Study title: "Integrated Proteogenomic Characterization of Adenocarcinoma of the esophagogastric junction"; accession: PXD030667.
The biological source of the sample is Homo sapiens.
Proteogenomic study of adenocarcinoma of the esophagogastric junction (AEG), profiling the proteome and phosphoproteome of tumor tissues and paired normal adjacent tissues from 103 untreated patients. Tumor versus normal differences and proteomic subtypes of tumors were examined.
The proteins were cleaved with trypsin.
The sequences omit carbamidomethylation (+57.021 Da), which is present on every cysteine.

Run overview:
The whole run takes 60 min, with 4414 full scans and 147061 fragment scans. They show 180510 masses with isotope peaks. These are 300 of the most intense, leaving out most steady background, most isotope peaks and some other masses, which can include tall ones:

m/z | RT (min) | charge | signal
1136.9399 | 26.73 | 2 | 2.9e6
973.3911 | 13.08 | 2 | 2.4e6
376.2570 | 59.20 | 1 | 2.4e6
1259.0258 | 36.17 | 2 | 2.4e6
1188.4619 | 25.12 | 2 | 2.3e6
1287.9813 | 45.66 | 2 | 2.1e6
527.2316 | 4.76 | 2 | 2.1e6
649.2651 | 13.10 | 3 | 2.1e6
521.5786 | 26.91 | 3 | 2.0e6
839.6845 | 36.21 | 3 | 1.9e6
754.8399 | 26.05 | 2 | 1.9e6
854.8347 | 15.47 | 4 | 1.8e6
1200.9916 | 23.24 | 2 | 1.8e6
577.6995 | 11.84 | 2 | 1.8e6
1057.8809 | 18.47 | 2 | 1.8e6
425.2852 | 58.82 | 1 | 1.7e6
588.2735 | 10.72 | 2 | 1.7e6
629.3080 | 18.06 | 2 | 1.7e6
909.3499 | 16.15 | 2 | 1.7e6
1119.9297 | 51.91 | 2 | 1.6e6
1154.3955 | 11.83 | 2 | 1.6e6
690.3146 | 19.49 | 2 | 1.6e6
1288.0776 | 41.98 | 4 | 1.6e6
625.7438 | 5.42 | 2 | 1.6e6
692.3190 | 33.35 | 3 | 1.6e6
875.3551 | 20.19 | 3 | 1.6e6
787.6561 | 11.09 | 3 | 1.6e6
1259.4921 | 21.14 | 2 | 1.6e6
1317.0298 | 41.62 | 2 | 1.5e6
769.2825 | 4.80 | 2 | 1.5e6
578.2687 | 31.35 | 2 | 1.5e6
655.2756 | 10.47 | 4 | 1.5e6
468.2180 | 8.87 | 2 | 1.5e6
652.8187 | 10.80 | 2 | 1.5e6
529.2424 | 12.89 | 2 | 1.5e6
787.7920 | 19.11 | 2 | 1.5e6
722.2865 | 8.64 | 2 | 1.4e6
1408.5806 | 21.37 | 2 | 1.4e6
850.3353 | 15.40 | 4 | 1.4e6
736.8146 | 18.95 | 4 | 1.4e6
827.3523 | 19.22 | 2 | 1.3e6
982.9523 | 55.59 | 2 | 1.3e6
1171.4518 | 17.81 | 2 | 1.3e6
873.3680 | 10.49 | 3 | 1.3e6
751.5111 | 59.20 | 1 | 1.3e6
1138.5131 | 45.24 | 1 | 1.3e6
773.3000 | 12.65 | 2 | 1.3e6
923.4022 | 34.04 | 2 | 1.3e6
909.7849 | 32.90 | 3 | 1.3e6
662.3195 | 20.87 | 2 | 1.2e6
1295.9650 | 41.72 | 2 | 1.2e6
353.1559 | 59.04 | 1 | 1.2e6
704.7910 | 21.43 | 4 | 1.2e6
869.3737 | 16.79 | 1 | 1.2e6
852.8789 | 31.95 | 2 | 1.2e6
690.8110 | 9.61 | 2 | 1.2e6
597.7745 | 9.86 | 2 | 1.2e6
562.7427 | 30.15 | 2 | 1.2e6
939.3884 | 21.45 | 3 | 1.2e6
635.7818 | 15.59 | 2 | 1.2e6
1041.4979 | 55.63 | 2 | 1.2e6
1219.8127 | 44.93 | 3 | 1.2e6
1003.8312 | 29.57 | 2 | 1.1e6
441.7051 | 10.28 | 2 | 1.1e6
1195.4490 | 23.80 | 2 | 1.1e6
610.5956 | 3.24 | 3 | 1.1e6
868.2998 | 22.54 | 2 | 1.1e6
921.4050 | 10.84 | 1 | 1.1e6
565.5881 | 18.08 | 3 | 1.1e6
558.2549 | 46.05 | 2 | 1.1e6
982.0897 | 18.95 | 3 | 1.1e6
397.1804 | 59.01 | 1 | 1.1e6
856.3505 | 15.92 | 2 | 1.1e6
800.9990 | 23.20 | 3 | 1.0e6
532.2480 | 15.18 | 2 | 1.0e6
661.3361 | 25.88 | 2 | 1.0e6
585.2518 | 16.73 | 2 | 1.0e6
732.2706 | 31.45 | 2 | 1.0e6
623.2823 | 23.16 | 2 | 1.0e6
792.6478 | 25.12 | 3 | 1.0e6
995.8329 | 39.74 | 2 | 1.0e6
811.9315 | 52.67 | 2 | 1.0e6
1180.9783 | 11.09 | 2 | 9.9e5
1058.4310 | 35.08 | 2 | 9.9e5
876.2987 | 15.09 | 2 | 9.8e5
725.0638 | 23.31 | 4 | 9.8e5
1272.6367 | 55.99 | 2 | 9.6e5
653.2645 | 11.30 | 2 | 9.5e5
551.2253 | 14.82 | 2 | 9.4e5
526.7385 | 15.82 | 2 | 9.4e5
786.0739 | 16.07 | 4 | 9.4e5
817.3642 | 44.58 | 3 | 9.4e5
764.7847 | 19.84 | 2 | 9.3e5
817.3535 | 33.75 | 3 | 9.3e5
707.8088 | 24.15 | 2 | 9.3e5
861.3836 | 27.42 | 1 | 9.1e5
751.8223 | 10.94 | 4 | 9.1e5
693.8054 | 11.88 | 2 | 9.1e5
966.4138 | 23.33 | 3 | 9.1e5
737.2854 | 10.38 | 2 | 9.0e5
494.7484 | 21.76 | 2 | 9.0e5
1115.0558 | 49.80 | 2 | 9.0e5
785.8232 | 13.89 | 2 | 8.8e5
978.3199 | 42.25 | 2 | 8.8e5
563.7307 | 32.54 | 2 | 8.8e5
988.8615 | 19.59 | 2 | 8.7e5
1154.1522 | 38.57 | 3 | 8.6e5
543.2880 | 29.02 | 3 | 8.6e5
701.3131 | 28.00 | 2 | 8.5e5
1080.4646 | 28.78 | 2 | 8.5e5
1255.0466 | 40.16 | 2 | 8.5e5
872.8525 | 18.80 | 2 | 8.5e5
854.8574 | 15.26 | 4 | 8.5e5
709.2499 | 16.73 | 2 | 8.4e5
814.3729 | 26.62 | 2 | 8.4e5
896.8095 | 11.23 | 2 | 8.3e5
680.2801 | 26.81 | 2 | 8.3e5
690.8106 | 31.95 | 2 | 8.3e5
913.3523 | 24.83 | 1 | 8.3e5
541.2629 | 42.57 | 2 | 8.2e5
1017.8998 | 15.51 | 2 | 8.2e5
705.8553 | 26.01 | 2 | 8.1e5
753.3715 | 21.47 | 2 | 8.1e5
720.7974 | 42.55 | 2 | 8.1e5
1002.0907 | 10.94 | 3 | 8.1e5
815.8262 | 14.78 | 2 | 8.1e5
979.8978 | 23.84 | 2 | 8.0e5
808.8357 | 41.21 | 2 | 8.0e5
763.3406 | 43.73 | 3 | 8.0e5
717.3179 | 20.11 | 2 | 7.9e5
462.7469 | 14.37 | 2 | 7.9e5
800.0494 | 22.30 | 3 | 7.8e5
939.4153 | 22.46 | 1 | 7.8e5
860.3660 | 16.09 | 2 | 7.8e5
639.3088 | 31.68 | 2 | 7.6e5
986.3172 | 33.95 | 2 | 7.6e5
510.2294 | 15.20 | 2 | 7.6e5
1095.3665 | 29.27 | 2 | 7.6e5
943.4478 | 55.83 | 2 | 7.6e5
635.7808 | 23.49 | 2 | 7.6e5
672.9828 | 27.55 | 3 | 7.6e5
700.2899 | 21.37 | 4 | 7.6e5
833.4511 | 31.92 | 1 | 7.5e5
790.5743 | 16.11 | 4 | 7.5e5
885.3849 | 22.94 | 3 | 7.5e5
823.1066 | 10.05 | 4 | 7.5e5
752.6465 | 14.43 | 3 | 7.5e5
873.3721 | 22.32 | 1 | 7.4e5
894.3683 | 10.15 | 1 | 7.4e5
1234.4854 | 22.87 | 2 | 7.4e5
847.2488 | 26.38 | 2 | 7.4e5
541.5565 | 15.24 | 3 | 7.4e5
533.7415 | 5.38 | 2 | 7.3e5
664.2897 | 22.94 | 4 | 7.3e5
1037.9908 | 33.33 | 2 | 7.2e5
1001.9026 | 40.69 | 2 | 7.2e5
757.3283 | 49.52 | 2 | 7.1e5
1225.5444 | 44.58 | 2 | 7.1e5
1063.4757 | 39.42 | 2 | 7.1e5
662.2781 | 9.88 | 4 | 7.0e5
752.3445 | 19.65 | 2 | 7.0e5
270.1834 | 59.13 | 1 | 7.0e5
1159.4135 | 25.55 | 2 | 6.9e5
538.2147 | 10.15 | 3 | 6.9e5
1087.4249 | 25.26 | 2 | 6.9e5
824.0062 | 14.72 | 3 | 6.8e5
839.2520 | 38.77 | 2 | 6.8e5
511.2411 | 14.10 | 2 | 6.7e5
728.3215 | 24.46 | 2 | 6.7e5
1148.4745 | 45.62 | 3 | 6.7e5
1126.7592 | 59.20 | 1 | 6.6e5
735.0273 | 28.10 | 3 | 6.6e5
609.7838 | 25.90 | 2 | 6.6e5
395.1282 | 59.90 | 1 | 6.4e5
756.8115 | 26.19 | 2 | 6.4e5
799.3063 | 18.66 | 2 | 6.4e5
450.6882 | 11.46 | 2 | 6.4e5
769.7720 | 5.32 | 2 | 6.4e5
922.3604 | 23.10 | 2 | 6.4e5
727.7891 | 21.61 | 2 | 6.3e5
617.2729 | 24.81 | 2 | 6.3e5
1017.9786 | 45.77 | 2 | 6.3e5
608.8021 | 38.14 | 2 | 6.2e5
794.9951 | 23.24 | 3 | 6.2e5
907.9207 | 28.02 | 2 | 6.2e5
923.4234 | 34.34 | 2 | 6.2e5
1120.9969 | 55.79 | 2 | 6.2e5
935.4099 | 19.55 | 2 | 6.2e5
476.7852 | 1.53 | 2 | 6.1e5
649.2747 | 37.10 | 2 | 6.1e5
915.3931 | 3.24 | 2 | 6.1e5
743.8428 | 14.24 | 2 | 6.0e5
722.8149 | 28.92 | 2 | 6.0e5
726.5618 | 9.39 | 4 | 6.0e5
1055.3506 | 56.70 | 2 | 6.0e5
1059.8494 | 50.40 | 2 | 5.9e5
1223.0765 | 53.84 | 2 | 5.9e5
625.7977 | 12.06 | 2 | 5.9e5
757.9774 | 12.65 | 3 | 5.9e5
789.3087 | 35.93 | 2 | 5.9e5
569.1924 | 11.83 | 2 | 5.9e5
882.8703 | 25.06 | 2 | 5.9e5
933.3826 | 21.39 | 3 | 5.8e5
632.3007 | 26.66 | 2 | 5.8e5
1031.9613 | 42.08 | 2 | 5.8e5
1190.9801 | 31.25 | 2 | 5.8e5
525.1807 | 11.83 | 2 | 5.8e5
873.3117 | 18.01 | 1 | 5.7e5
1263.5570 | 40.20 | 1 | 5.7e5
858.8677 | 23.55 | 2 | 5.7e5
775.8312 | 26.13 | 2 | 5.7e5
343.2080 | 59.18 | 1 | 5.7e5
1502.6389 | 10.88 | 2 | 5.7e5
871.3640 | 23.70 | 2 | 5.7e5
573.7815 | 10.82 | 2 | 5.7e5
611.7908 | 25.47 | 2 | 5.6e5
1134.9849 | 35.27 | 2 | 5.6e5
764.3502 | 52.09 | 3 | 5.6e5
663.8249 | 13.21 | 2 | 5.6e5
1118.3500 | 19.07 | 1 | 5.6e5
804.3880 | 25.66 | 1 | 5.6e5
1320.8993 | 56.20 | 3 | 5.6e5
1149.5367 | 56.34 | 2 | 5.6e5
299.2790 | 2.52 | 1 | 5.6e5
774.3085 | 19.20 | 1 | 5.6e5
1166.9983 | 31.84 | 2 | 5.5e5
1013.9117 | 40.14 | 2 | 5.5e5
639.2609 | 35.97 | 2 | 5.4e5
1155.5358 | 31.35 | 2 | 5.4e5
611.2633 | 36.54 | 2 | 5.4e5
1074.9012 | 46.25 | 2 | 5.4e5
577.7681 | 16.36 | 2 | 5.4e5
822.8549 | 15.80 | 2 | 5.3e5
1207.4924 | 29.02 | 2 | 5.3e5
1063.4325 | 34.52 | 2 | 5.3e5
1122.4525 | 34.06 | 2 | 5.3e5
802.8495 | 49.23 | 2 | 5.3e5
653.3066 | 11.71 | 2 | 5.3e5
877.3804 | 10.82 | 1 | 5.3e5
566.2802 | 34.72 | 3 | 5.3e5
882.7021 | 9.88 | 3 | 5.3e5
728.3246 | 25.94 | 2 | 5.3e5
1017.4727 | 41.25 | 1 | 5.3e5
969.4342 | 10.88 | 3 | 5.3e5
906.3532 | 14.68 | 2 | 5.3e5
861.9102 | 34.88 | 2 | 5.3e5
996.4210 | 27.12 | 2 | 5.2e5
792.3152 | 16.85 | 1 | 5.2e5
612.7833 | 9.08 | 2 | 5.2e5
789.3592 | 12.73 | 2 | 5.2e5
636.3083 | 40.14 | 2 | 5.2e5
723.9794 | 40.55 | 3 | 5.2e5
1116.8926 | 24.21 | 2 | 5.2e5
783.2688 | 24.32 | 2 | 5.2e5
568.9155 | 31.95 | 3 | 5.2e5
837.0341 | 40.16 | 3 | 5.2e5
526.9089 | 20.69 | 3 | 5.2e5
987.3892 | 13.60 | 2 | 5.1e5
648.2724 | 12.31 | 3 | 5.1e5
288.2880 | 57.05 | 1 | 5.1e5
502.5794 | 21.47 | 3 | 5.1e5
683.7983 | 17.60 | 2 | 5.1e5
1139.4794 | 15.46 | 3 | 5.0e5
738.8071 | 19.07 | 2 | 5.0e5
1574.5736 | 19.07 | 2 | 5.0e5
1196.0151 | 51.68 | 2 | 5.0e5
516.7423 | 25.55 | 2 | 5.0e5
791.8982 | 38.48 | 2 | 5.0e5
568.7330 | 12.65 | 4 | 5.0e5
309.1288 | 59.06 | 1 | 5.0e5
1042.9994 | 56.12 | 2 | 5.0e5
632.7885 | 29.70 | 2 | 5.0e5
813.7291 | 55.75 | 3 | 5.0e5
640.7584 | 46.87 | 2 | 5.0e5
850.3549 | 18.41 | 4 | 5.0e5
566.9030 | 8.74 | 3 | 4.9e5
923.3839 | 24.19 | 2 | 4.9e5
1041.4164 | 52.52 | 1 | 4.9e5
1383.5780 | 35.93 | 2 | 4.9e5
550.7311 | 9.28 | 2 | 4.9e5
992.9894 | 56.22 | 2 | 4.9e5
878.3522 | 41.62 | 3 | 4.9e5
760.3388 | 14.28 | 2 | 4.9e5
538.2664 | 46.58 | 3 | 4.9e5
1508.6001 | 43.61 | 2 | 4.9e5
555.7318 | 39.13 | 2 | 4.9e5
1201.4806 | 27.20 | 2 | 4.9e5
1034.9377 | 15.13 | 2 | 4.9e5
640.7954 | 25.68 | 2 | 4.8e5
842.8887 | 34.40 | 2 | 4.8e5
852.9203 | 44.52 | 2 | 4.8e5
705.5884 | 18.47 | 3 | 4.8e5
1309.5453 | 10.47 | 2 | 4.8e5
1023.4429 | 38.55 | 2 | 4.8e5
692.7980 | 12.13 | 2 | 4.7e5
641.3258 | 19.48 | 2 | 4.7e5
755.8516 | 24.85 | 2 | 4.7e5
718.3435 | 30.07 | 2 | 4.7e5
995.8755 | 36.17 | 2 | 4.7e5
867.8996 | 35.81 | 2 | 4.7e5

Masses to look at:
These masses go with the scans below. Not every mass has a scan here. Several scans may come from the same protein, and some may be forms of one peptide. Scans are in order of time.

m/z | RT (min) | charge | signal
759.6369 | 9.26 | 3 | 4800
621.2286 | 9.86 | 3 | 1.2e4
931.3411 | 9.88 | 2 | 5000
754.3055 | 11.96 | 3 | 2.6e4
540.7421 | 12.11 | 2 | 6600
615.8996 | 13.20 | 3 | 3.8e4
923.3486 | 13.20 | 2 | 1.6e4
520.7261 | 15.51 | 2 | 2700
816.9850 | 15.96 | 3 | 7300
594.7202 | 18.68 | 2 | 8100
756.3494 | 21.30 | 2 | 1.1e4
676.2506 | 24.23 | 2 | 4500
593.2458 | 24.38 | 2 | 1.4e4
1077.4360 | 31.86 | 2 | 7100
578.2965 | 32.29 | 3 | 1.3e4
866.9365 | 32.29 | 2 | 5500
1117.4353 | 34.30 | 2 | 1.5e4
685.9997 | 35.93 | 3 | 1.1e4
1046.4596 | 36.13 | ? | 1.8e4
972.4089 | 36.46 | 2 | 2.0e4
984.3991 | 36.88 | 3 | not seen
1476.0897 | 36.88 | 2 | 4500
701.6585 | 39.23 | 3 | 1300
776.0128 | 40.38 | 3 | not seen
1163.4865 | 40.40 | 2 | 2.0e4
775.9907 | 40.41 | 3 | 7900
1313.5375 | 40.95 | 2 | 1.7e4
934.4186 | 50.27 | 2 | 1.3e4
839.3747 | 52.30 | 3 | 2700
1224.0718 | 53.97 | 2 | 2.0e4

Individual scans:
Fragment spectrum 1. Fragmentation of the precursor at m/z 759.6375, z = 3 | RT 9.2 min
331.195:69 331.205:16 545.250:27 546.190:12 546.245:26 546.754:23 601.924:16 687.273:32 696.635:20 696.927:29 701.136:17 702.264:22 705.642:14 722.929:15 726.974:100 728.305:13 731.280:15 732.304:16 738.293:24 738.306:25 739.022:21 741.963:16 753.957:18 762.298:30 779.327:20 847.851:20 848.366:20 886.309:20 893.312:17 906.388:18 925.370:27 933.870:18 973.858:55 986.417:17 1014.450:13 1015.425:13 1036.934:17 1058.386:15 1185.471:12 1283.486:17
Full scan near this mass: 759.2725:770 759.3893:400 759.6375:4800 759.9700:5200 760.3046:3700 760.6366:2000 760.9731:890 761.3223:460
Best hit: TASRS[+79.9663]PASCHEHPM[+15.9949]ADDPSK
Assignment confidence: possible
Other possibilities: TAS[+79.9663]RSPASCHEHPM[+15.9949]ADDPSK (unlikely); T[+79.9663]ASRSPASCHEHPM[+15.9949]ADDPSK (unlikely)
These differ only in where the modification sits.
Source protein: Oxysterol-binding protein-related protein 10 (OSBPL10, Q9BXB5), if the peptide is right
Interpreted peaks (first sequence):
  331.195 y3
  546.190 internal-PM[+15.9949]ADD
  726.974 precursor-H3PO4+++
  738.306 precursor-CH4SO+++
  753.957 precursor-NH3+++
  762.298 y7-NH3
  779.327 y7
  847.851 y15++
  973.858 b17++

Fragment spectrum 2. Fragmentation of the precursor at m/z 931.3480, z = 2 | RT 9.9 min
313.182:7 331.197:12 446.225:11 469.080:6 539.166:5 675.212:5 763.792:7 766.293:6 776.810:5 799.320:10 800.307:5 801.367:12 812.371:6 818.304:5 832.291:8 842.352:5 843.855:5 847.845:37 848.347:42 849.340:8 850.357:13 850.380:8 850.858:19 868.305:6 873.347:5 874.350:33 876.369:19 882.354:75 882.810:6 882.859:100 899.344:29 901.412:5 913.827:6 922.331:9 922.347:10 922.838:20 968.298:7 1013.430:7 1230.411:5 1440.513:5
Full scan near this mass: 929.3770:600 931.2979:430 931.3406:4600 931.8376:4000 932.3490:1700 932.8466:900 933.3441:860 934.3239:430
Best hit: S[+79.9663]PASCHEHPM[+15.9949]ADDPSK
Assignment confidence: confident
Other possibilities: none close
Source protein: Oxysterol-binding protein-related protein 10 (OSBPL10, Q9BXB5)
Interpreted peaks:
  313.182 y3-H2O
  331.197 y3
  446.225 y4
  763.792 y13++
  799.320 y14++
  812.371 y8-CH4SO
  847.845 y15++
  848.347 y15++ isotope
  876.369 y8
  882.354 precursor-H3PO4++
  882.859 precursor-H3PO4++ isotope
  899.344 precursor-CH4SO++
  922.347 precursor-H2O++
  922.838 precursor-NH3++
  968.298 b8-H2O
  1013.430 y9
  1230.411 b10

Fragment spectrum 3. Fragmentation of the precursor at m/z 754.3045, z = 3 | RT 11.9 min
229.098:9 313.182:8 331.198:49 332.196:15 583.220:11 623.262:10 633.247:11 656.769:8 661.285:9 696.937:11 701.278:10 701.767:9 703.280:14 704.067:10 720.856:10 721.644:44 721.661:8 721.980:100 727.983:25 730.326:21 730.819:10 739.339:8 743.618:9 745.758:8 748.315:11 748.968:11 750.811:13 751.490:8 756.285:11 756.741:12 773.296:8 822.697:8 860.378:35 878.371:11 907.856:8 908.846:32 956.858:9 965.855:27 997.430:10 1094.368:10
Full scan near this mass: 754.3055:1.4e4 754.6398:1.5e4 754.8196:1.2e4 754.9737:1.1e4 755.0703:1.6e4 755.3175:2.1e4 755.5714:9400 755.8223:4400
Best hit: TASRS[+79.9663]PASCHEHPMADDPSK
Assignment confidence: unlikely
Other possibilities: TAS[+79.9663]RSPASCHEHPMADDPSK (unlikely); T[+79.9663]ASRSPASCHEHPMADDPSK (unlikely)
These differ only in where the modification sits.
Source protein: Oxysterol-binding protein-related protein 10 (OSBPL10, Q9BXB5), if the peptide is right
Interpreted peaks (first sequence):
  313.182 y3-H2O
  331.198 y3
  583.220 b5
  623.262 y11-H2O++
  701.278 b12++
  703.280 y12-H2O++
  721.644 precursor-H3PO4+++
  721.980 precursor-H3PO4+++ isotope
  748.315 precursor-H2O+++
  860.378 y8
  956.858 b17-H2O++
  965.855 b17++
  997.430 y9

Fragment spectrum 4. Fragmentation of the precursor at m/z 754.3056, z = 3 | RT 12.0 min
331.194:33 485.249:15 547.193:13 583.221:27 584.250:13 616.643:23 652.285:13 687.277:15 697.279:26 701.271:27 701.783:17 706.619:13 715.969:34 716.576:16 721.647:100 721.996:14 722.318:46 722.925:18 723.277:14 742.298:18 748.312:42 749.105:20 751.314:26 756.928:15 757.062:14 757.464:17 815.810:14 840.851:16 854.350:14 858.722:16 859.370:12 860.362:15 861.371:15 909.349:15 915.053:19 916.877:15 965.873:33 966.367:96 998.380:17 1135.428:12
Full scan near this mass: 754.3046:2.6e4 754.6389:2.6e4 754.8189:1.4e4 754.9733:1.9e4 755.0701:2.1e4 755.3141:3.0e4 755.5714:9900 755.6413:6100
Best hit: TASRS[+79.9663]PASCHEHPMADDPSK
Assignment confidence: likely
Other possibilities: TAS[+79.9663]RSPASCHEHPMADDPSK (unlikely)
These differ only in where the modification sits.
Source protein: Oxysterol-binding protein-related protein 10 (OSBPL10, Q9BXB5)
Interpreted peaks (first sequence):
  331.194 y3
  485.249 b5-H3PO4
  583.221 b5
  652.285 b12-H3PO4++
  701.271 b12++
  721.647 precursor-H3PO4+++
  748.312 precursor-H2O+++
  751.314 b7
  859.370 b16-H3PO4++
  916.877 b17-H3PO4++
  965.873 b17++
  998.380 b9
  1135.428 b10

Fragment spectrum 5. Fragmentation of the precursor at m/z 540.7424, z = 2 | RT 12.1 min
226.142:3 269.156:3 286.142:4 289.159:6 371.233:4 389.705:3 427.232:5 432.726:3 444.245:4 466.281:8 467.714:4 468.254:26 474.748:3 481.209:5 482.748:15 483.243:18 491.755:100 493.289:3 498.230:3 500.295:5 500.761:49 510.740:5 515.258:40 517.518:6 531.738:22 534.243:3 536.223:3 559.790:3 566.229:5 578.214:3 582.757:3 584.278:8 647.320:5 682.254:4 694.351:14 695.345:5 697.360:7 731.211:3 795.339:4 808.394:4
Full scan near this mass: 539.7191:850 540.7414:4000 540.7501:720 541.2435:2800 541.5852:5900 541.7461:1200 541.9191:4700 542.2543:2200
Best hit: ERLS[+79.9663]PENR
Assignment confidence: confident
Other possibilities: none close
Source protein: Centrosomal protein kizuna (KIZ, Q2M2Z5)
Interpreted peaks:
  289.159 y2
  371.233 a3
  427.232 y7-H3PO4++
  467.714 y7-NH3++
  468.254 b4-H3PO4
  491.755 precursor-H3PO4++
  498.230 y4-NH3
  515.258 y4
  531.738 precursor-H2O++
  534.243 internal-RLS[+79.9663]P
  566.229 b4
  584.278 y5-H3PO4
  682.254 y5
  694.351 b6-H3PO4
  697.360 y6-H3PO4
  795.339 y6
  808.394 b7-H3PO4

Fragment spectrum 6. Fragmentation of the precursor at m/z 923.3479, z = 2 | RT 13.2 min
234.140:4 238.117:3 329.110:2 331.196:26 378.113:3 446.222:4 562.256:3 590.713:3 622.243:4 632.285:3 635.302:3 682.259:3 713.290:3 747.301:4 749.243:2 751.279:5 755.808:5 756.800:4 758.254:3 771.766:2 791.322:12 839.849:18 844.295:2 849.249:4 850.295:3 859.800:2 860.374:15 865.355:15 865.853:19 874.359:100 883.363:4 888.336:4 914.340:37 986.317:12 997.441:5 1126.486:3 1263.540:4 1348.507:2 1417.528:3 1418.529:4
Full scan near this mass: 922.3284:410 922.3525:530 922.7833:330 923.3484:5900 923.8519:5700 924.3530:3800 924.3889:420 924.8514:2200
Against scan 2, the neutral mass is about 16.00 Da lighter. The peaks in common include that scan's y3 and y4. Moved by the same mass, divided by the ion's charge: scan 2's y8 to 860.374, y9 to 997.441, y13++ to 755.808, y14++ to 791.322, y15++ to 839.849.
Best hit: S[+79.9663]PASCHEHPMADDPSK
Assignment confidence: confident
Other possibilities: none close
Source protein: Oxysterol-binding protein-related protein 10 (OSBPL10, Q9BXB5)
Interpreted peaks:
  238.117 b3-H3PO4
  331.196 y3
  446.222 y4
  622.243 b6-H3PO4
  632.285 y6
  682.259 internal-PASCHE
  747.301 y13-NH3++
  749.243 b13-H2O++
  751.279 b7-H3PO4
  755.808 y13++
  758.254 b13++
  791.322 y14++
  839.849 y15++
  849.249 b7
  850.295 b15++
  860.374 y8
  874.359 precursor-H3PO4++
  888.336 b8-H3PO4
  914.340 precursor-H2O++
  986.317 b8
  997.441 y9
  1126.486 y10
  1263.540 y11
  1417.528 b13-H3PO4
  1418.529 b13-H3PO4 isotope

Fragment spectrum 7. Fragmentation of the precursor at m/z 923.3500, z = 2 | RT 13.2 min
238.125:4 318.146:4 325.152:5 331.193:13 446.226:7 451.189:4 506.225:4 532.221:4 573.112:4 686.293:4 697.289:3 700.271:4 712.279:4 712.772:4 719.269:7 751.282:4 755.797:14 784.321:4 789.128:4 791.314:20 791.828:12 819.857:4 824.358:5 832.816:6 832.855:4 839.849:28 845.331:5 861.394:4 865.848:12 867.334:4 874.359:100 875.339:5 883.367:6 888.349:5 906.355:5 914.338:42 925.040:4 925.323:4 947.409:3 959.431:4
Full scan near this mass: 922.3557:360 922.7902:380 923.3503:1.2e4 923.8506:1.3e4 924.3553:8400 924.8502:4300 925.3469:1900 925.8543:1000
Same precursor as scan 6 and at about the same time. Shared peaks include scan 6's y3, y4, y13++, y14++ and y15++.
Best hit: S[+79.9663]PASCHEHPMADDPSK
Assignment confidence: confident
Other possibilities: none close
Source protein: Oxysterol-binding protein-related protein 10 (OSBPL10, Q9BXB5)
Interpreted peaks:
  325.152 b4-H3PO4
  331.193 y3
  446.226 y4
  712.279 y12++
  751.282 b7-H3PO4
  755.797 y13++
  791.314 y14++
  839.849 y15++
  874.359 precursor-H3PO4++
  914.338 precursor-H2O++

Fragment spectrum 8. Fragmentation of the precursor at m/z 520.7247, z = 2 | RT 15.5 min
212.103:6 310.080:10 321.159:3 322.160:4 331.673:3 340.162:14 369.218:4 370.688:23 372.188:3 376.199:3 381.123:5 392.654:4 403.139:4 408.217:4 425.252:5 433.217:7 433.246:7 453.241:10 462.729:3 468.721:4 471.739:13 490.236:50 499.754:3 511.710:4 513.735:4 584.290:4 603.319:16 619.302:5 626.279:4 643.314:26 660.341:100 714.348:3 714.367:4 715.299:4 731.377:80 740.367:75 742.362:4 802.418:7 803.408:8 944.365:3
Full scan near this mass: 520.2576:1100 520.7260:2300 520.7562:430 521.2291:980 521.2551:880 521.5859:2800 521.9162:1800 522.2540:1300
Best hit: S[+79.9663]AAAGLGGGGSR
Assignment confidence: confident
Other possibilities: none close
Source protein: Oxysterol-binding protein-related protein 10 (OSBPL10, Q9BXB5)
Interpreted peaks:
  212.103 b3-H3PO4
  310.080 b3
  322.160 y8-NH3++
  340.162 b5-H3PO4
  376.199 y4
  381.123 b4
  433.217 y5
  453.241 b6-H3PO4
  471.739 precursor-H3PO4++
  490.236 y6
  603.319 y7
  643.314 y8-NH3
  660.341 y8
  714.348 y9-NH3
  731.377 y9
  802.418 y10

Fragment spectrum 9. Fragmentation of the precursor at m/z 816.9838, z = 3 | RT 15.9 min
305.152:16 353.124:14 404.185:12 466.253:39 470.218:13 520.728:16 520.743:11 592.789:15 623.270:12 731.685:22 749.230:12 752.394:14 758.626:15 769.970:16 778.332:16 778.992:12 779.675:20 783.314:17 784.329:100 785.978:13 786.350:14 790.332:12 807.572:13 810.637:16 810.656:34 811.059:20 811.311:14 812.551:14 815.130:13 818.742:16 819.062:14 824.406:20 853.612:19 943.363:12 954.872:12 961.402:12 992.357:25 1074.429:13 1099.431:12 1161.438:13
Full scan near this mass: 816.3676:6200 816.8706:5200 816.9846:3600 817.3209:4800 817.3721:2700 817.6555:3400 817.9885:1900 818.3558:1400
Best hit: KGS[+79.9663]STDYQESMDTDKDDPHGR
Assignment confidence: unlikely
Other possibilities: KGSS[+79.9663]TDYQESMDTDKDDPHGR (unlikely); KGSST[+79.9663]DYQESMDTDKDDPHGR (unlikely); KGSSTDYQES[+79.9663]MDTDKDDPHGR (unlikely)
These differ only in where the modification sits.
Source protein: Basic helix-loop-helix ARNT-like protein 1 (BMAL1, O00327)
Interpreted peaks (first sequence):
  353.124 b3
  404.185 y7-NH3++
  466.253 y4
  470.218 y8++
  520.743 y9++
  784.329 precursor-H3PO4+++
  811.311 precursor-NH3+++
  824.406 y7
  943.363 b17-H3PO4++
  954.872 y16++
  992.357 b17++

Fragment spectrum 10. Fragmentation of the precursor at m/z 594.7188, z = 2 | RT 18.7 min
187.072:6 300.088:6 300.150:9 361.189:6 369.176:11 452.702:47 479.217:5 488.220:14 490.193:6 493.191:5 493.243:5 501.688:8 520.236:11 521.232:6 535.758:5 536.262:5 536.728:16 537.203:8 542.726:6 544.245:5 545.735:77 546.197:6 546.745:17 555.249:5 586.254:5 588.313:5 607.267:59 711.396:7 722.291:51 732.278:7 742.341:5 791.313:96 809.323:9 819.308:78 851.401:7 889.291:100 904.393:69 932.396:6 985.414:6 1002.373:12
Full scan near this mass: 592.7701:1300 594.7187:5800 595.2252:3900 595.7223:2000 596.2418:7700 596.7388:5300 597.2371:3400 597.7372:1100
Best hit: DALS[+79.9663]DSESER
Assignment confidence: confident
Other possibilities: none close
Source protein: Oxysterol-binding protein-related protein 1 (OSBPL1A, Q9BXW6)
Interpreted peaks:
  187.072 b2
  300.150 b3
  369.176 b4-H3PO4
  452.702 y8-H3PO4++
  488.220 y9-H3PO4++
  501.688 y8++
  520.236 y4
  537.203 y9++
  545.735 precursor-H3PO4++
  607.267 y5
  722.291 y6
  791.313 y7-H3PO4
  889.291 y7
  904.393 y8-H3PO4
  1002.373 y8

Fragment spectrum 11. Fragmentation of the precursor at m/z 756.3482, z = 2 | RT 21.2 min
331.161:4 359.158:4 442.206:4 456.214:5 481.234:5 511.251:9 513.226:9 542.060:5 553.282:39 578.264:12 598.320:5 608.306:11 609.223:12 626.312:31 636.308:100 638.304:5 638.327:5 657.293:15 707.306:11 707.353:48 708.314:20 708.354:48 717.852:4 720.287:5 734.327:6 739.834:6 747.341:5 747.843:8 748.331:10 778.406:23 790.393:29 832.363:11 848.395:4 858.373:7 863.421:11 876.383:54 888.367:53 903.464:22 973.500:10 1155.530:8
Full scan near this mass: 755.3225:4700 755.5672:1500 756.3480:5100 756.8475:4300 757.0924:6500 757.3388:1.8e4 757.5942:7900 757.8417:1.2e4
Best hit: TPKDS[+79.9663]PGIPPSAGAH
Assignment confidence: probable
Other possibilities: none close
Source protein: Ribosomal protein S6 kinase alpha-1 (RPS6KA1, Q15418)
Interpreted peaks:
  442.206 y5
  511.251 b5-H3PO4
  608.306 b6-H3PO4
  609.223 b5
  636.308 y7
  657.293 y13++
  707.353 precursor-H3PO4++
  747.341 precursor-H2O++
  747.843 precursor-NH3++
  778.406 b8-H3PO4
  858.373 b8-H2O
  876.383 b8
  903.464 y10

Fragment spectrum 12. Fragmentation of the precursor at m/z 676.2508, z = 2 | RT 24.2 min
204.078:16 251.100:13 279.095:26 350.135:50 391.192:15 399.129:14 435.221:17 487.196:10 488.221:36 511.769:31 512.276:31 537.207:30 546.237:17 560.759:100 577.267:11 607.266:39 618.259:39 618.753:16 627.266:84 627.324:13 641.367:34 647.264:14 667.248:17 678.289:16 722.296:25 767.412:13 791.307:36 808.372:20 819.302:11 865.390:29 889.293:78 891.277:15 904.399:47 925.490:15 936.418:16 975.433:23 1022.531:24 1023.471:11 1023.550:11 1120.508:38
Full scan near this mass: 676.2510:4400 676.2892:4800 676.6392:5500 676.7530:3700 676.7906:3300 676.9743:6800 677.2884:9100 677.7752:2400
Against scan 10, the neutral mass is about 163.06 Da heavier. Recurring here: scan 10's y5, y6, y7 and y9++. Moved by the same mass: that scan's b2 to 350.135 (b3 here).
Best hit: YDALS[+79.9663]DSESER
Assignment confidence: confident
Other possibilities: none close
Source protein: Oxysterol-binding protein-related protein 1 (OSBPL1A, Q9BXW6)
Interpreted peaks:
  251.100 a2
  279.095 b2
  350.135 b3
  391.192 y3
  488.221 y9-H3PO4++
  537.207 y9++
  607.266 y5
  627.266 precursor-H3PO4++
  647.264 b6-H3PO4
  667.248 precursor-H2O++
  722.296 y6
  791.307 y7-H3PO4
  889.293 y7
  904.399 y8-H3PO4
  975.433 y9-H3PO4

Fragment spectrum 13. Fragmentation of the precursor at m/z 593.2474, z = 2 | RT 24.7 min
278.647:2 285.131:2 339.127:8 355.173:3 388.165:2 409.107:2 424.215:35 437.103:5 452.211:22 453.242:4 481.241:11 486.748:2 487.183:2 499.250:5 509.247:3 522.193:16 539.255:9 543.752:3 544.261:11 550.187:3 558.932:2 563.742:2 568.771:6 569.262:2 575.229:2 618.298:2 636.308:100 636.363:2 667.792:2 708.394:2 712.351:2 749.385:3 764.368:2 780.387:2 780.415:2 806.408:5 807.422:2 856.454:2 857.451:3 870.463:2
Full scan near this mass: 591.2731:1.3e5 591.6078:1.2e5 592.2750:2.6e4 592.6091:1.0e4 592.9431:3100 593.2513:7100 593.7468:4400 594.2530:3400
Best hit: DS[+79.9663]PGIPPSAGAH
Assignment confidence: confident
Other possibilities: none close
Source protein: Ribosomal protein S6 kinase alpha-1 (RPS6KA1, Q15418)
Interpreted peaks:
  339.127 b4-H3PO4
  355.173 y4
  409.107 a4
  437.103 b4
  452.211 b5-H3PO4
  486.748 y11-H3PO4++
  522.193 a5
  539.255 y6
  544.261 precursor-H3PO4++
  550.187 b5
  618.298 y7-H2O
  636.308 y7
  749.385 y8
  806.408 y9

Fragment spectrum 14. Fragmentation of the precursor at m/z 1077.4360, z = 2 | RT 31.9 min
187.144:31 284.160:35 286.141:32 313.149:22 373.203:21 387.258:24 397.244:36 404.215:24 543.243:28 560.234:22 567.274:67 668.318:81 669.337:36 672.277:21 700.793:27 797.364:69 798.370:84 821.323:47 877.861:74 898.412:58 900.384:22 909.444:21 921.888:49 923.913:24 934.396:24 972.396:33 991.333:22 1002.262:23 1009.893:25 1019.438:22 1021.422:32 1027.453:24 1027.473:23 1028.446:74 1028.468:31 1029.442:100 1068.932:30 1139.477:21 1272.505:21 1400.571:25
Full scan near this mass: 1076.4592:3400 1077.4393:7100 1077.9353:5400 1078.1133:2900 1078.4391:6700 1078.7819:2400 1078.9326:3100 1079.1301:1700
Best hit: LTSIGS[+79.9663]DEDEETETYQEK
Assignment confidence: probable
Other possibilities: LTS[+79.9663]IGSDEDEETETYQEK (unlikely)
These differ only in where the modification sits.
Source protein: Solute carrier family 12 member 6 (SLC12A6, Q9UHW9)
Interpreted peaks (first sequence):
  187.144 a2
  284.160 b3-H2O
  397.244 b4-H2O
  404.215 y3
  567.274 y4
  668.318 y5
  700.793 y11++
  797.364 y6
  821.323 y14-H3PO4++
  877.861 y15-H3PO4++
  898.412 y7
  900.384 b9-H3PO4
  1027.453 y8
  1028.446 precursor-H3PO4++
  1029.442 b10-H3PO4
  1068.932 precursor-NH3++
  1139.477 y9-NH3
  1400.571 y11

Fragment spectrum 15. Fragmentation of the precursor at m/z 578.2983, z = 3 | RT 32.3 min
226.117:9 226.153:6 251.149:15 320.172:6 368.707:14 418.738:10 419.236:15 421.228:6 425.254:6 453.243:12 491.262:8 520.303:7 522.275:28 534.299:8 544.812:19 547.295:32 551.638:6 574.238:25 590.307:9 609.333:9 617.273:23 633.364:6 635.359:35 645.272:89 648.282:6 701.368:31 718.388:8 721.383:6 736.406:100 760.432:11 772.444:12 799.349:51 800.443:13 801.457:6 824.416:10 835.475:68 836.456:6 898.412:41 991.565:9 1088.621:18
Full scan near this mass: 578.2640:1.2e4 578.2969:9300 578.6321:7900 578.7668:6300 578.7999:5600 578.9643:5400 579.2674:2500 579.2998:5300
Best hit: HLS[+79.9663]VGAPGVVTITHHK
Assignment confidence: confident
Other possibilities: none close
Source protein: Oxysterol-binding protein-related protein 10 (OSBPL10, Q9BXB5)
Interpreted peaks:
  226.117 internal-GAP
  251.149 b2
  320.172 b3-H3PO4
  368.707 y6++
  419.236 b4-H3PO4
  421.228 y3
  453.243 internal-TITH
  522.275 y4
  544.812 y10++
  547.295 b6-H3PO4
  574.238 b5
  635.359 y5
  645.272 b6
  701.368 b8-H3PO4
  736.406 y6
  799.349 b8
  800.443 b9-H3PO4
  835.475 y7
  898.412 b9
  991.565 y9
  1088.621 y10

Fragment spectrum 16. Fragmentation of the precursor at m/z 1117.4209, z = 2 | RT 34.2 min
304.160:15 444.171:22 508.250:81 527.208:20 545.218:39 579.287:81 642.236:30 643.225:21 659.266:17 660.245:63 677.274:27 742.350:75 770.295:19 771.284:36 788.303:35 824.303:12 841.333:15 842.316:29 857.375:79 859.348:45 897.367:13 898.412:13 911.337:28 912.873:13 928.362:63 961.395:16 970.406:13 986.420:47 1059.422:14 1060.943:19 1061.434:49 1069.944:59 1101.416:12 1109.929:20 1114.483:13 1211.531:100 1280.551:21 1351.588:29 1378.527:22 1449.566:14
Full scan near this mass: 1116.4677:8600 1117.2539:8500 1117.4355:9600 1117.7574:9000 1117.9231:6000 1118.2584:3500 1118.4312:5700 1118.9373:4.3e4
Best hit: LTS[+79.9663]IGS[+79.9663]DEDEETETYQEK
Assignment confidence: unlikely
Other possibilities: LTS[+79.9663]IGSDEDEET[+79.9663]ETYQEK (unlikely); LTS[+79.9663]IGSDEDEETET[+79.9663]YQEK (unlikely); LT[+79.9663]SIGS[+79.9663]DEDEETETYQEK (unlikely)
These differ only in where the modification sits.
Source protein: Solute carrier family 12 member 6 (SLC12A6, Q9UHW9), if the peptide is right
Interpreted peaks (first sequence):
  898.412 y7

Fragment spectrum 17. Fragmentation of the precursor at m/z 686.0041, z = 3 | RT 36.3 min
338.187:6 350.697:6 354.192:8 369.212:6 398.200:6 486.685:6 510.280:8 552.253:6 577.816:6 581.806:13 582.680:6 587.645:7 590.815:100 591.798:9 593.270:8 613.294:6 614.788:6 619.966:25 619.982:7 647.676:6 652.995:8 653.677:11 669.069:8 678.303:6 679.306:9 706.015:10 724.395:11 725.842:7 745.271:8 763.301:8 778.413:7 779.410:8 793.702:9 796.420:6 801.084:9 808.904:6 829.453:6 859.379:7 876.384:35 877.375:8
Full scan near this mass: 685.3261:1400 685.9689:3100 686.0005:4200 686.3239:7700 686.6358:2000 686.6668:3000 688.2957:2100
Best hit: TPKDS[+79.9663]PGIPPSAGAHQLFR
Assignment confidence: possible
Other possibilities: T[+79.9663]PKDSPGIPPSAGAHQLFR (unlikely)
These differ only in where the modification sits.
Source protein: Ribosomal protein S6 kinase alpha-1 (RPS6KA1, Q15418)
Interpreted peaks (first sequence):
  350.697 y5++
  581.806 y11-H2O++
  590.815 y11++
  614.788 b12++
  724.395 y14++
  763.301 b7
  778.413 b8-H3PO4
  876.384 b8

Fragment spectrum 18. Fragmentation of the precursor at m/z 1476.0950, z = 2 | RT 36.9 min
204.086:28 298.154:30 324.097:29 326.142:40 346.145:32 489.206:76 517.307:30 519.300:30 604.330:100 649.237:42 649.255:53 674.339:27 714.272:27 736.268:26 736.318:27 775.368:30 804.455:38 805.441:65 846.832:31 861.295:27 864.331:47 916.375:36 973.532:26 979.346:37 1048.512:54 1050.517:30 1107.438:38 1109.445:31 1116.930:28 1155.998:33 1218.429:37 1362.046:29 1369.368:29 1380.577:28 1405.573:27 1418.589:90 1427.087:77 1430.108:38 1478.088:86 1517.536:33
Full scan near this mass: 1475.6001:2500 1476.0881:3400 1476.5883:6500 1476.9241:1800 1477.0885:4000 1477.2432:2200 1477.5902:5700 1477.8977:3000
Best hit: STHYCSQDQLT[+79.9663]DEEEEDTVSAADLK
Assignment confidence: probable
Other possibilities: none close
Source protein: Oxysterol-binding protein-related protein 1 (OSBPL1A, Q9BXW6)
Interpreted peaks:
  298.154 a3
  324.097 internal-YC
  326.142 b3
  489.206 b4
  517.307 y5
  604.330 y6
  649.237 b5
  736.268 b6
  804.455 y8
  864.331 b7
  979.346 b8
  1048.512 y10
  1418.589 b12-H3PO4
  1427.087 precursor-H3PO4++

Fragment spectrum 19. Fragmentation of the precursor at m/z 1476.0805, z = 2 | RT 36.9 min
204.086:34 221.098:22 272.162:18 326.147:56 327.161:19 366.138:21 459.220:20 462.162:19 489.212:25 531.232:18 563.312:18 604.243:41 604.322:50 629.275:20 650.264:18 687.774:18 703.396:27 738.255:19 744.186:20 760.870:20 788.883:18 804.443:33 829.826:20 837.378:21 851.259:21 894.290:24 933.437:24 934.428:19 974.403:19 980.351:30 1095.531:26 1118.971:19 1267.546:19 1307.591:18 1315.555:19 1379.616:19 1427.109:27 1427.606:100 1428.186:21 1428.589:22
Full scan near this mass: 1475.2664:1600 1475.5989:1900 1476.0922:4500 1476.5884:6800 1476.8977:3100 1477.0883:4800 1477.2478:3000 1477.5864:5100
Best hit: STHYCSQDQLT[+79.9663]DEEEEDTVSAADLK
Assignment confidence: unlikely
Other possibilities: STHYCS[+79.9663]QDQLTDEEEEDTVSAADLK (unlikely)
These differ only in where the modification sits.
Source protein: Oxysterol-binding protein-related protein 1 (OSBPL1A, Q9BXW6), if the peptide is right
Interpreted peaks (first sequence):
  326.147 b3
  489.212 b4
  604.322 y6
  703.396 y7
  804.443 y8
  1427.109 precursor-H3PO4++

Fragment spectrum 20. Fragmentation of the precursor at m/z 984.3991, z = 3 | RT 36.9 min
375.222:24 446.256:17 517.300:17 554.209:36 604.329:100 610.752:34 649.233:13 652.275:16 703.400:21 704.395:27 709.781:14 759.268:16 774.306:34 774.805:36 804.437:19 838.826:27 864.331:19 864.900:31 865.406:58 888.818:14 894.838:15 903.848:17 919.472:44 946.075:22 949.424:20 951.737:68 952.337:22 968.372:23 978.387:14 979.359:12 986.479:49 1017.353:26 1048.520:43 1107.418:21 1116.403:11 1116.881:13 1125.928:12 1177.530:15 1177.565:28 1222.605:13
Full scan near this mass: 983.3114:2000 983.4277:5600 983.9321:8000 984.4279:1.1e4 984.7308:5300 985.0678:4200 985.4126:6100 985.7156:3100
Same neutral mass as scan 18, in a different charge state and at about the same time. Recurring here: scan 18's b5, b7, b8, y5, y6, y8 and y10.
Best hit: STHYCSQDQLT[+79.9663]DEEEEDTVSAADLK
Assignment confidence: confident
Other possibilities: none close
Source protein: Oxysterol-binding protein-related protein 1 (OSBPL1A, Q9BXW6)
Interpreted peaks:
  375.222 y3
  446.256 y4
  517.300 y5
  554.209 b9++
  604.329 y6
  610.752 b10++
  649.233 b5
  652.275 b11-H3PO4++
  703.400 y7
  709.781 b12-H3PO4++
  774.306 b13-H3PO4++
  774.805 b13-H3PO4++ isotope
  804.437 y8
  838.826 b14-H3PO4++
  864.331 b7
  919.472 y9
  951.737 precursor-H3PO4+++
  952.337 b15++
  978.387 precursor-H2O+++
  979.359 b8
  1048.520 y10
  1107.418 b9
  1116.403 b18-NH3++
  1177.565 y11

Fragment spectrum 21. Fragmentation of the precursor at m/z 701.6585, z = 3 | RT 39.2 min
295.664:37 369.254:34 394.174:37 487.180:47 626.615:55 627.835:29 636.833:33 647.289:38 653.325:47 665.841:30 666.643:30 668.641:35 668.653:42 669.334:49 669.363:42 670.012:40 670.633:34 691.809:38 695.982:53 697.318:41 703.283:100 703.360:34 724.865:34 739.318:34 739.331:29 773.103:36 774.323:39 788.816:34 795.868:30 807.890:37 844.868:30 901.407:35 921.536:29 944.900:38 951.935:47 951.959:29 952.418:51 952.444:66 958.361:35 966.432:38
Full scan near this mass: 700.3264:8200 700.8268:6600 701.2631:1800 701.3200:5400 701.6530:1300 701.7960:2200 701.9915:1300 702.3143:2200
Best hit: SLTLLPHGTPNSAS[+79.9663]PCSQR
Assignment confidence: possible
Other possibilities: SLTLLPHGT[+79.9663]PNSASPCSQR (unlikely); SLTLLPHGTPNS[+79.9663]ASPCSQR (unlikely)
These differ only in where the modification sits.
Source protein: Oxysterol-binding protein-related protein 10 (OSBPL10, Q9BXB5)
Interpreted peaks (first sequence):
  394.174 y7-H3PO4++
  636.833 b13-NH3++
  647.289 y5
  695.982 precursor-NH3+++
  739.331 y14-H3PO4++
  795.868 y15-H3PO4++
  844.868 y15++
  901.407 y16++
  951.935 y17++
  952.444 y17++ isotope

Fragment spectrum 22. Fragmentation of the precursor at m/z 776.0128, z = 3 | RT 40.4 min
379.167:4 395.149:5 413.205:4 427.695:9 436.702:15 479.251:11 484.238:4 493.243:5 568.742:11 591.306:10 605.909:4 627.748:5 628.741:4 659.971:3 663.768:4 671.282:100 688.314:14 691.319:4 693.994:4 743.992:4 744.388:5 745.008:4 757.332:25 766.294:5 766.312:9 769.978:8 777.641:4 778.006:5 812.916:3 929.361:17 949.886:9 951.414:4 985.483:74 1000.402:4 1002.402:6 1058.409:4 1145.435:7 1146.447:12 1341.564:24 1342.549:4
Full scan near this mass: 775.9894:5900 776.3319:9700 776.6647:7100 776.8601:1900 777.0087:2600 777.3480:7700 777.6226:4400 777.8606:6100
Best hit: RAS[+79.9663]PPVSPIPVSEYCESENK
Assignment confidence: probable
Other possibilities: none close
Source protein: Centrosomal protein kizuna (KIZ, Q2M2Z5)
Interpreted peaks:
  379.167 b7-H2O++
  395.149 b3
  413.205 internal-PVSE
  427.695 b8-H2O++
  436.702 b8++
  484.238 b9-H2O++
  493.243 b9++
  591.306 b11++
  671.282 y11++
  688.314 b6
  757.332 b7-H2O
  766.312 y6
  929.361 y7
  985.483 b9
  1058.409 y8
  1145.435 y9
  1341.564 y11

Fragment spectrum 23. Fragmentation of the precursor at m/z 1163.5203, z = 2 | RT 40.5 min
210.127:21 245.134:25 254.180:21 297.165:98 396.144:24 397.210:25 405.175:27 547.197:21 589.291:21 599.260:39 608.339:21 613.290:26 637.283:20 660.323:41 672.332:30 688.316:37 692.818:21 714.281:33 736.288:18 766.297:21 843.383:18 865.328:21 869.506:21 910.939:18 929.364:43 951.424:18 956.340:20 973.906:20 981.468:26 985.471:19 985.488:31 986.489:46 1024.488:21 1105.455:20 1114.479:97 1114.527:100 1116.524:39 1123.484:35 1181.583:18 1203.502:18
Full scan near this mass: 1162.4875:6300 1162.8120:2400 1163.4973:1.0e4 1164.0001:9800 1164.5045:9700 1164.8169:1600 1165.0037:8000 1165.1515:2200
Same neutral mass as scan 22, in a different charge state and at about the same time. The peaks in common include scan 22's b6, b9, y6 and y7.
Best hit: RAS[+79.9663]PPVSPIPVSEYCESENK
Assignment confidence: probable
Other possibilities: none close
Source protein: Centrosomal protein kizuna (KIZ, Q2M2Z5)
Interpreted peaks:
  297.165 b3-H3PO4
  660.323 a6
  688.316 b6
  766.297 y6
  929.364 y7
  985.488 b9
  1114.527 precursor-H3PO4++

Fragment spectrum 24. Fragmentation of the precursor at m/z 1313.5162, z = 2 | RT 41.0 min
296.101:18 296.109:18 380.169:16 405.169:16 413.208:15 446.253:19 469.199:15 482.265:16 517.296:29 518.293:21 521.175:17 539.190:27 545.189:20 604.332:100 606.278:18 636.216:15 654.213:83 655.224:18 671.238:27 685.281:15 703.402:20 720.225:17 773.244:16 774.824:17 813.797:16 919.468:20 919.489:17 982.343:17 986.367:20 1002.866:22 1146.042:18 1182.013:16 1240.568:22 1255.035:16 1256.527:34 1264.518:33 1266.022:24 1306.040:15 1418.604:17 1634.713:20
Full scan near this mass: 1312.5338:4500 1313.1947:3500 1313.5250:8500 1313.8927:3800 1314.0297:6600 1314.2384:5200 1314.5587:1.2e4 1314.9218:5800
Compared with scan 20, the neutral mass is about 325.16 Da lighter. The peaks in common include scan 20's y4, y5, y6, y7 and y9. Shifted by that mass: scan 20's b8 to 654.213 (b5 here).
Best hit: YCSQDQLT[+79.9663]DEEEEDTVSAADLK
Assignment confidence: likely
Other possibilities: YCS[+79.9663]QDQLTDEEEEDTVSAADLK (unlikely)
These differ only in where the modification sits.
Source protein: Oxysterol-binding protein-related protein 1 (OSBPL1A, Q9BXW6)
Interpreted peaks (first sequence):
  296.109 a2
  446.253 y4
  517.296 y5
  521.175 b4-H2O
  539.190 b4
  604.332 y6
  636.216 b5-H2O
  654.213 b5
  703.402 y7
  919.468 y9
  1264.518 precursor-H3PO4++
  1418.604 y13-NH3

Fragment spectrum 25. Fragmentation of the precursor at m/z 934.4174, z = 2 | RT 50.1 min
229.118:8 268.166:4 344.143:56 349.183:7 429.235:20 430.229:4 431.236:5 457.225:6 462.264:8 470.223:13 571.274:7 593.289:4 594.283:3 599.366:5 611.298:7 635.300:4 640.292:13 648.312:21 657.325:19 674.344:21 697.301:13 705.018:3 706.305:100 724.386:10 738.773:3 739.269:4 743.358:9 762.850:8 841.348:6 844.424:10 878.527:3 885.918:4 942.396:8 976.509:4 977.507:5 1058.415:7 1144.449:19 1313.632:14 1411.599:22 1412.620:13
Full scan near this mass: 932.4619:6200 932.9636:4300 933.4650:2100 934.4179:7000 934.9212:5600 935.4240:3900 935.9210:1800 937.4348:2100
Best hit: IDDIPGLSDTS[+79.9663]PDLSSR
Assignment confidence: confident
Other possibilities: none close
Source protein: Solute carrier family 12 member 6 (SLC12A6, Q9UHW9)
Interpreted peaks:
  229.118 b2
  268.166 internal-IPG
  344.143 b3
  349.183 y3
  429.235 a4
  457.225 b4
  462.264 y4
  470.223 internal-PGLSD
  571.274 internal-PGLSDT
  593.289 b6-H2O
  611.298 b6
  657.325 y6-NH3
  674.344 y6
  697.301 y13-H2O++
  706.305 y13++
  724.386 b7
  743.358 y7-H3PO4
  762.850 y14++
  841.348 y7
  844.424 y8-H3PO4
  942.396 y8
  1144.449 y10
  1313.632 y13-H3PO4
  1411.599 y13

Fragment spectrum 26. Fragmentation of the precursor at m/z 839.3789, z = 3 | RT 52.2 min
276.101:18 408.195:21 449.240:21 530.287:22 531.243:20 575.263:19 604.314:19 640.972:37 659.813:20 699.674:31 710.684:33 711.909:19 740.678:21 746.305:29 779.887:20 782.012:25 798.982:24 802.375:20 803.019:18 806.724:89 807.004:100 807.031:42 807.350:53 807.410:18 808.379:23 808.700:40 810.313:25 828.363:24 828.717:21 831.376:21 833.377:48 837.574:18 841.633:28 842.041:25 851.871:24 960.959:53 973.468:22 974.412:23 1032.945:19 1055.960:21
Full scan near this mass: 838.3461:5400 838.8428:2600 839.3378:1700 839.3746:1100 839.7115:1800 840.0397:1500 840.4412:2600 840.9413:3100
Best hit: AKS[+79.9663]MEGFQDLLNMRPDQSNVR
Assignment confidence: possible
Other possibilities: AKSMEGFQDLLNMRPDQS[+79.9663]NVR (unlikely)
These differ only in where the modification sits.
Source protein: Solute carrier family 12 member 6 (SLC12A6, Q9UHW9), if the peptide is right
Interpreted peaks (first sequence):
  802.375 b14-H3PO4++
  806.724 precursor-H3PO4+++
  833.377 precursor-H2O+++
  1055.960 b18-H2O++

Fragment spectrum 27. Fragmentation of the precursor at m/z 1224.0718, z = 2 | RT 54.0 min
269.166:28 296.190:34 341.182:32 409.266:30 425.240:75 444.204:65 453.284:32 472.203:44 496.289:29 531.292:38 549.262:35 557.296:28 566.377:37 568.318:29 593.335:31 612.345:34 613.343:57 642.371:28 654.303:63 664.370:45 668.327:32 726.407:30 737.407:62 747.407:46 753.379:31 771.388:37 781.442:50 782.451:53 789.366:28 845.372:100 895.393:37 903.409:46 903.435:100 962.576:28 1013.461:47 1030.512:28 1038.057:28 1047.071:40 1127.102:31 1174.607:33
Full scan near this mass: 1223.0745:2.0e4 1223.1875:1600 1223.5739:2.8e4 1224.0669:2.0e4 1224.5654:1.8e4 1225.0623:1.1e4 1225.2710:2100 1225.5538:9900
Best hit: unknown

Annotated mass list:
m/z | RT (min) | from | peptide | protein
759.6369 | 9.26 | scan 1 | TASRS[+79.9663]PASCHEHPM[+15.9949]ADDPSK (only a guess) | OSBPL10, if the peptide is right
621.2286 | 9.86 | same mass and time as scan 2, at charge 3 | S[+79.9663]PASCHEHPM[+15.9949]ADDPSK | OSBPL10
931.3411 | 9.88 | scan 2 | S[+79.9663]PASCHEHPM[+15.9949]ADDPSK | OSBPL10
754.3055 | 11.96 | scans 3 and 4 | TASRS[+79.9663]PASCHEHPMADDPSK (site uncertain) | OSBPL10
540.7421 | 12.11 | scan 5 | ERLS[+79.9663]PENR | KIZ
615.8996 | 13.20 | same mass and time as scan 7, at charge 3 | S[+79.9663]PASCHEHPMADDPSK | OSBPL10
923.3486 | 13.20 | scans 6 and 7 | S[+79.9663]PASCHEHPMADDPSK | OSBPL10
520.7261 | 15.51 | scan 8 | S[+79.9663]AAAGLGGGGSR | OSBPL10
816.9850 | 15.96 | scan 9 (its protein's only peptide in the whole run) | KGS[+79.9663]STDYQESMDTDKDDPHGR (site uncertain) | BMAL1 (rests on one peptide)
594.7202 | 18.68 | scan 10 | DALS[+79.9663]DSESER | OSBPL1A
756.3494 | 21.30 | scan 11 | TPKDS[+79.9663]PGIPPSAGAH | RPS6KA1
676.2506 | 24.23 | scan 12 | YDALS[+79.9663]DSESER | OSBPL1A
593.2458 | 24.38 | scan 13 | DS[+79.9663]PGIPPSAGAH | RPS6KA1
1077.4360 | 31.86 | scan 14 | LTSIGS[+79.9663]DEDEETETYQEK (site uncertain) | SLC12A6
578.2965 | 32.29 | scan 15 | HLS[+79.9663]VGAPGVVTITHHK | OSBPL10
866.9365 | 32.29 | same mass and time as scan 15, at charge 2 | HLS[+79.9663]VGAPGVVTITHHK | OSBPL10
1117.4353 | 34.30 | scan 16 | LTS[+79.9663]IGS[+79.9663]DEDEETETYQEK (only a guess) | SLC12A6, if the peptide is right
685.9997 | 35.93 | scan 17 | TPKDS[+79.9663]PGIPPSAGAHQLFR (site uncertain) | RPS6KA1
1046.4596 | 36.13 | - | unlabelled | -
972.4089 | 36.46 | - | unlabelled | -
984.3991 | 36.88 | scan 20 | STHYCSQDQLT[+79.9663]DEEEEDTVSAADLK | OSBPL1A
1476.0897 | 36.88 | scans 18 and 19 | STHYCSQDQLT[+79.9663]DEEEEDTVSAADLK | OSBPL1A
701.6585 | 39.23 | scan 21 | SLTLLPHGTPNSAS[+79.9663]PCSQR (site uncertain) | OSBPL10
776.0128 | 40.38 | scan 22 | RAS[+79.9663]PPVSPIPVSEYCESENK | KIZ
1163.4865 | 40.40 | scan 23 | RAS[+79.9663]PPVSPIPVSEYCESENK | KIZ
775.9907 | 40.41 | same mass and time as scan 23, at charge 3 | RAS[+79.9663]PPVSPIPVSEYCESENK | KIZ
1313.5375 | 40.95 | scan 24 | YCSQDQLT[+79.9663]DEEEEDTVSAADLK (site uncertain) | OSBPL1A
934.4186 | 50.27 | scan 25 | IDDIPGLSDTS[+79.9663]PDLSSR | SLC12A6
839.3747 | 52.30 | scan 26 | AKS[+79.9663]MEGFQDLLNMRPDQSNVR (only a guess) | SLC12A6, if the peptide is right
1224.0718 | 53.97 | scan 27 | unlabelled | -

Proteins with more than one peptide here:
- Scans 2, 4, 6, 7, 8, 15 and 21: 5 peptides of Oxysterol-binding protein-related protein 10 (OSBPL10, Q9BXB5). These scans cover residues 44-55, 188-222 and 503-522 of its 764 residues. Scans 1 and 3 may belong here too.
- Scans 5, 22 and 23: 2 peptides of Centrosomal protein kizuna (KIZ, Q2M2Z5). These scans cover residues 280-287 and 315-334 of its 673 residues.
- Scans 10, 12, 18, 20 and 24: 4 peptides of Oxysterol-binding protein-related protein 1 (OSBPL1A, Q9BXW6). These scans cover residues 336-360 and 477-487 of its 950 residues. Scan 19 may belong here too.
- Scans 11, 13 and 17: 3 peptides of Ribosomal protein S6 kinase alpha-1 (RPS6KA1, Q15418). These scans cover residues 359-377 of its 735 residues.
- Scans 14 and 25: 2 peptides of Solute carrier family 12 member 6 (SLC12A6, Q9UHW9). These scans cover residues 22-38 and 1027-1044 of its 1150 residues. Scans 16 and 26 may belong here too.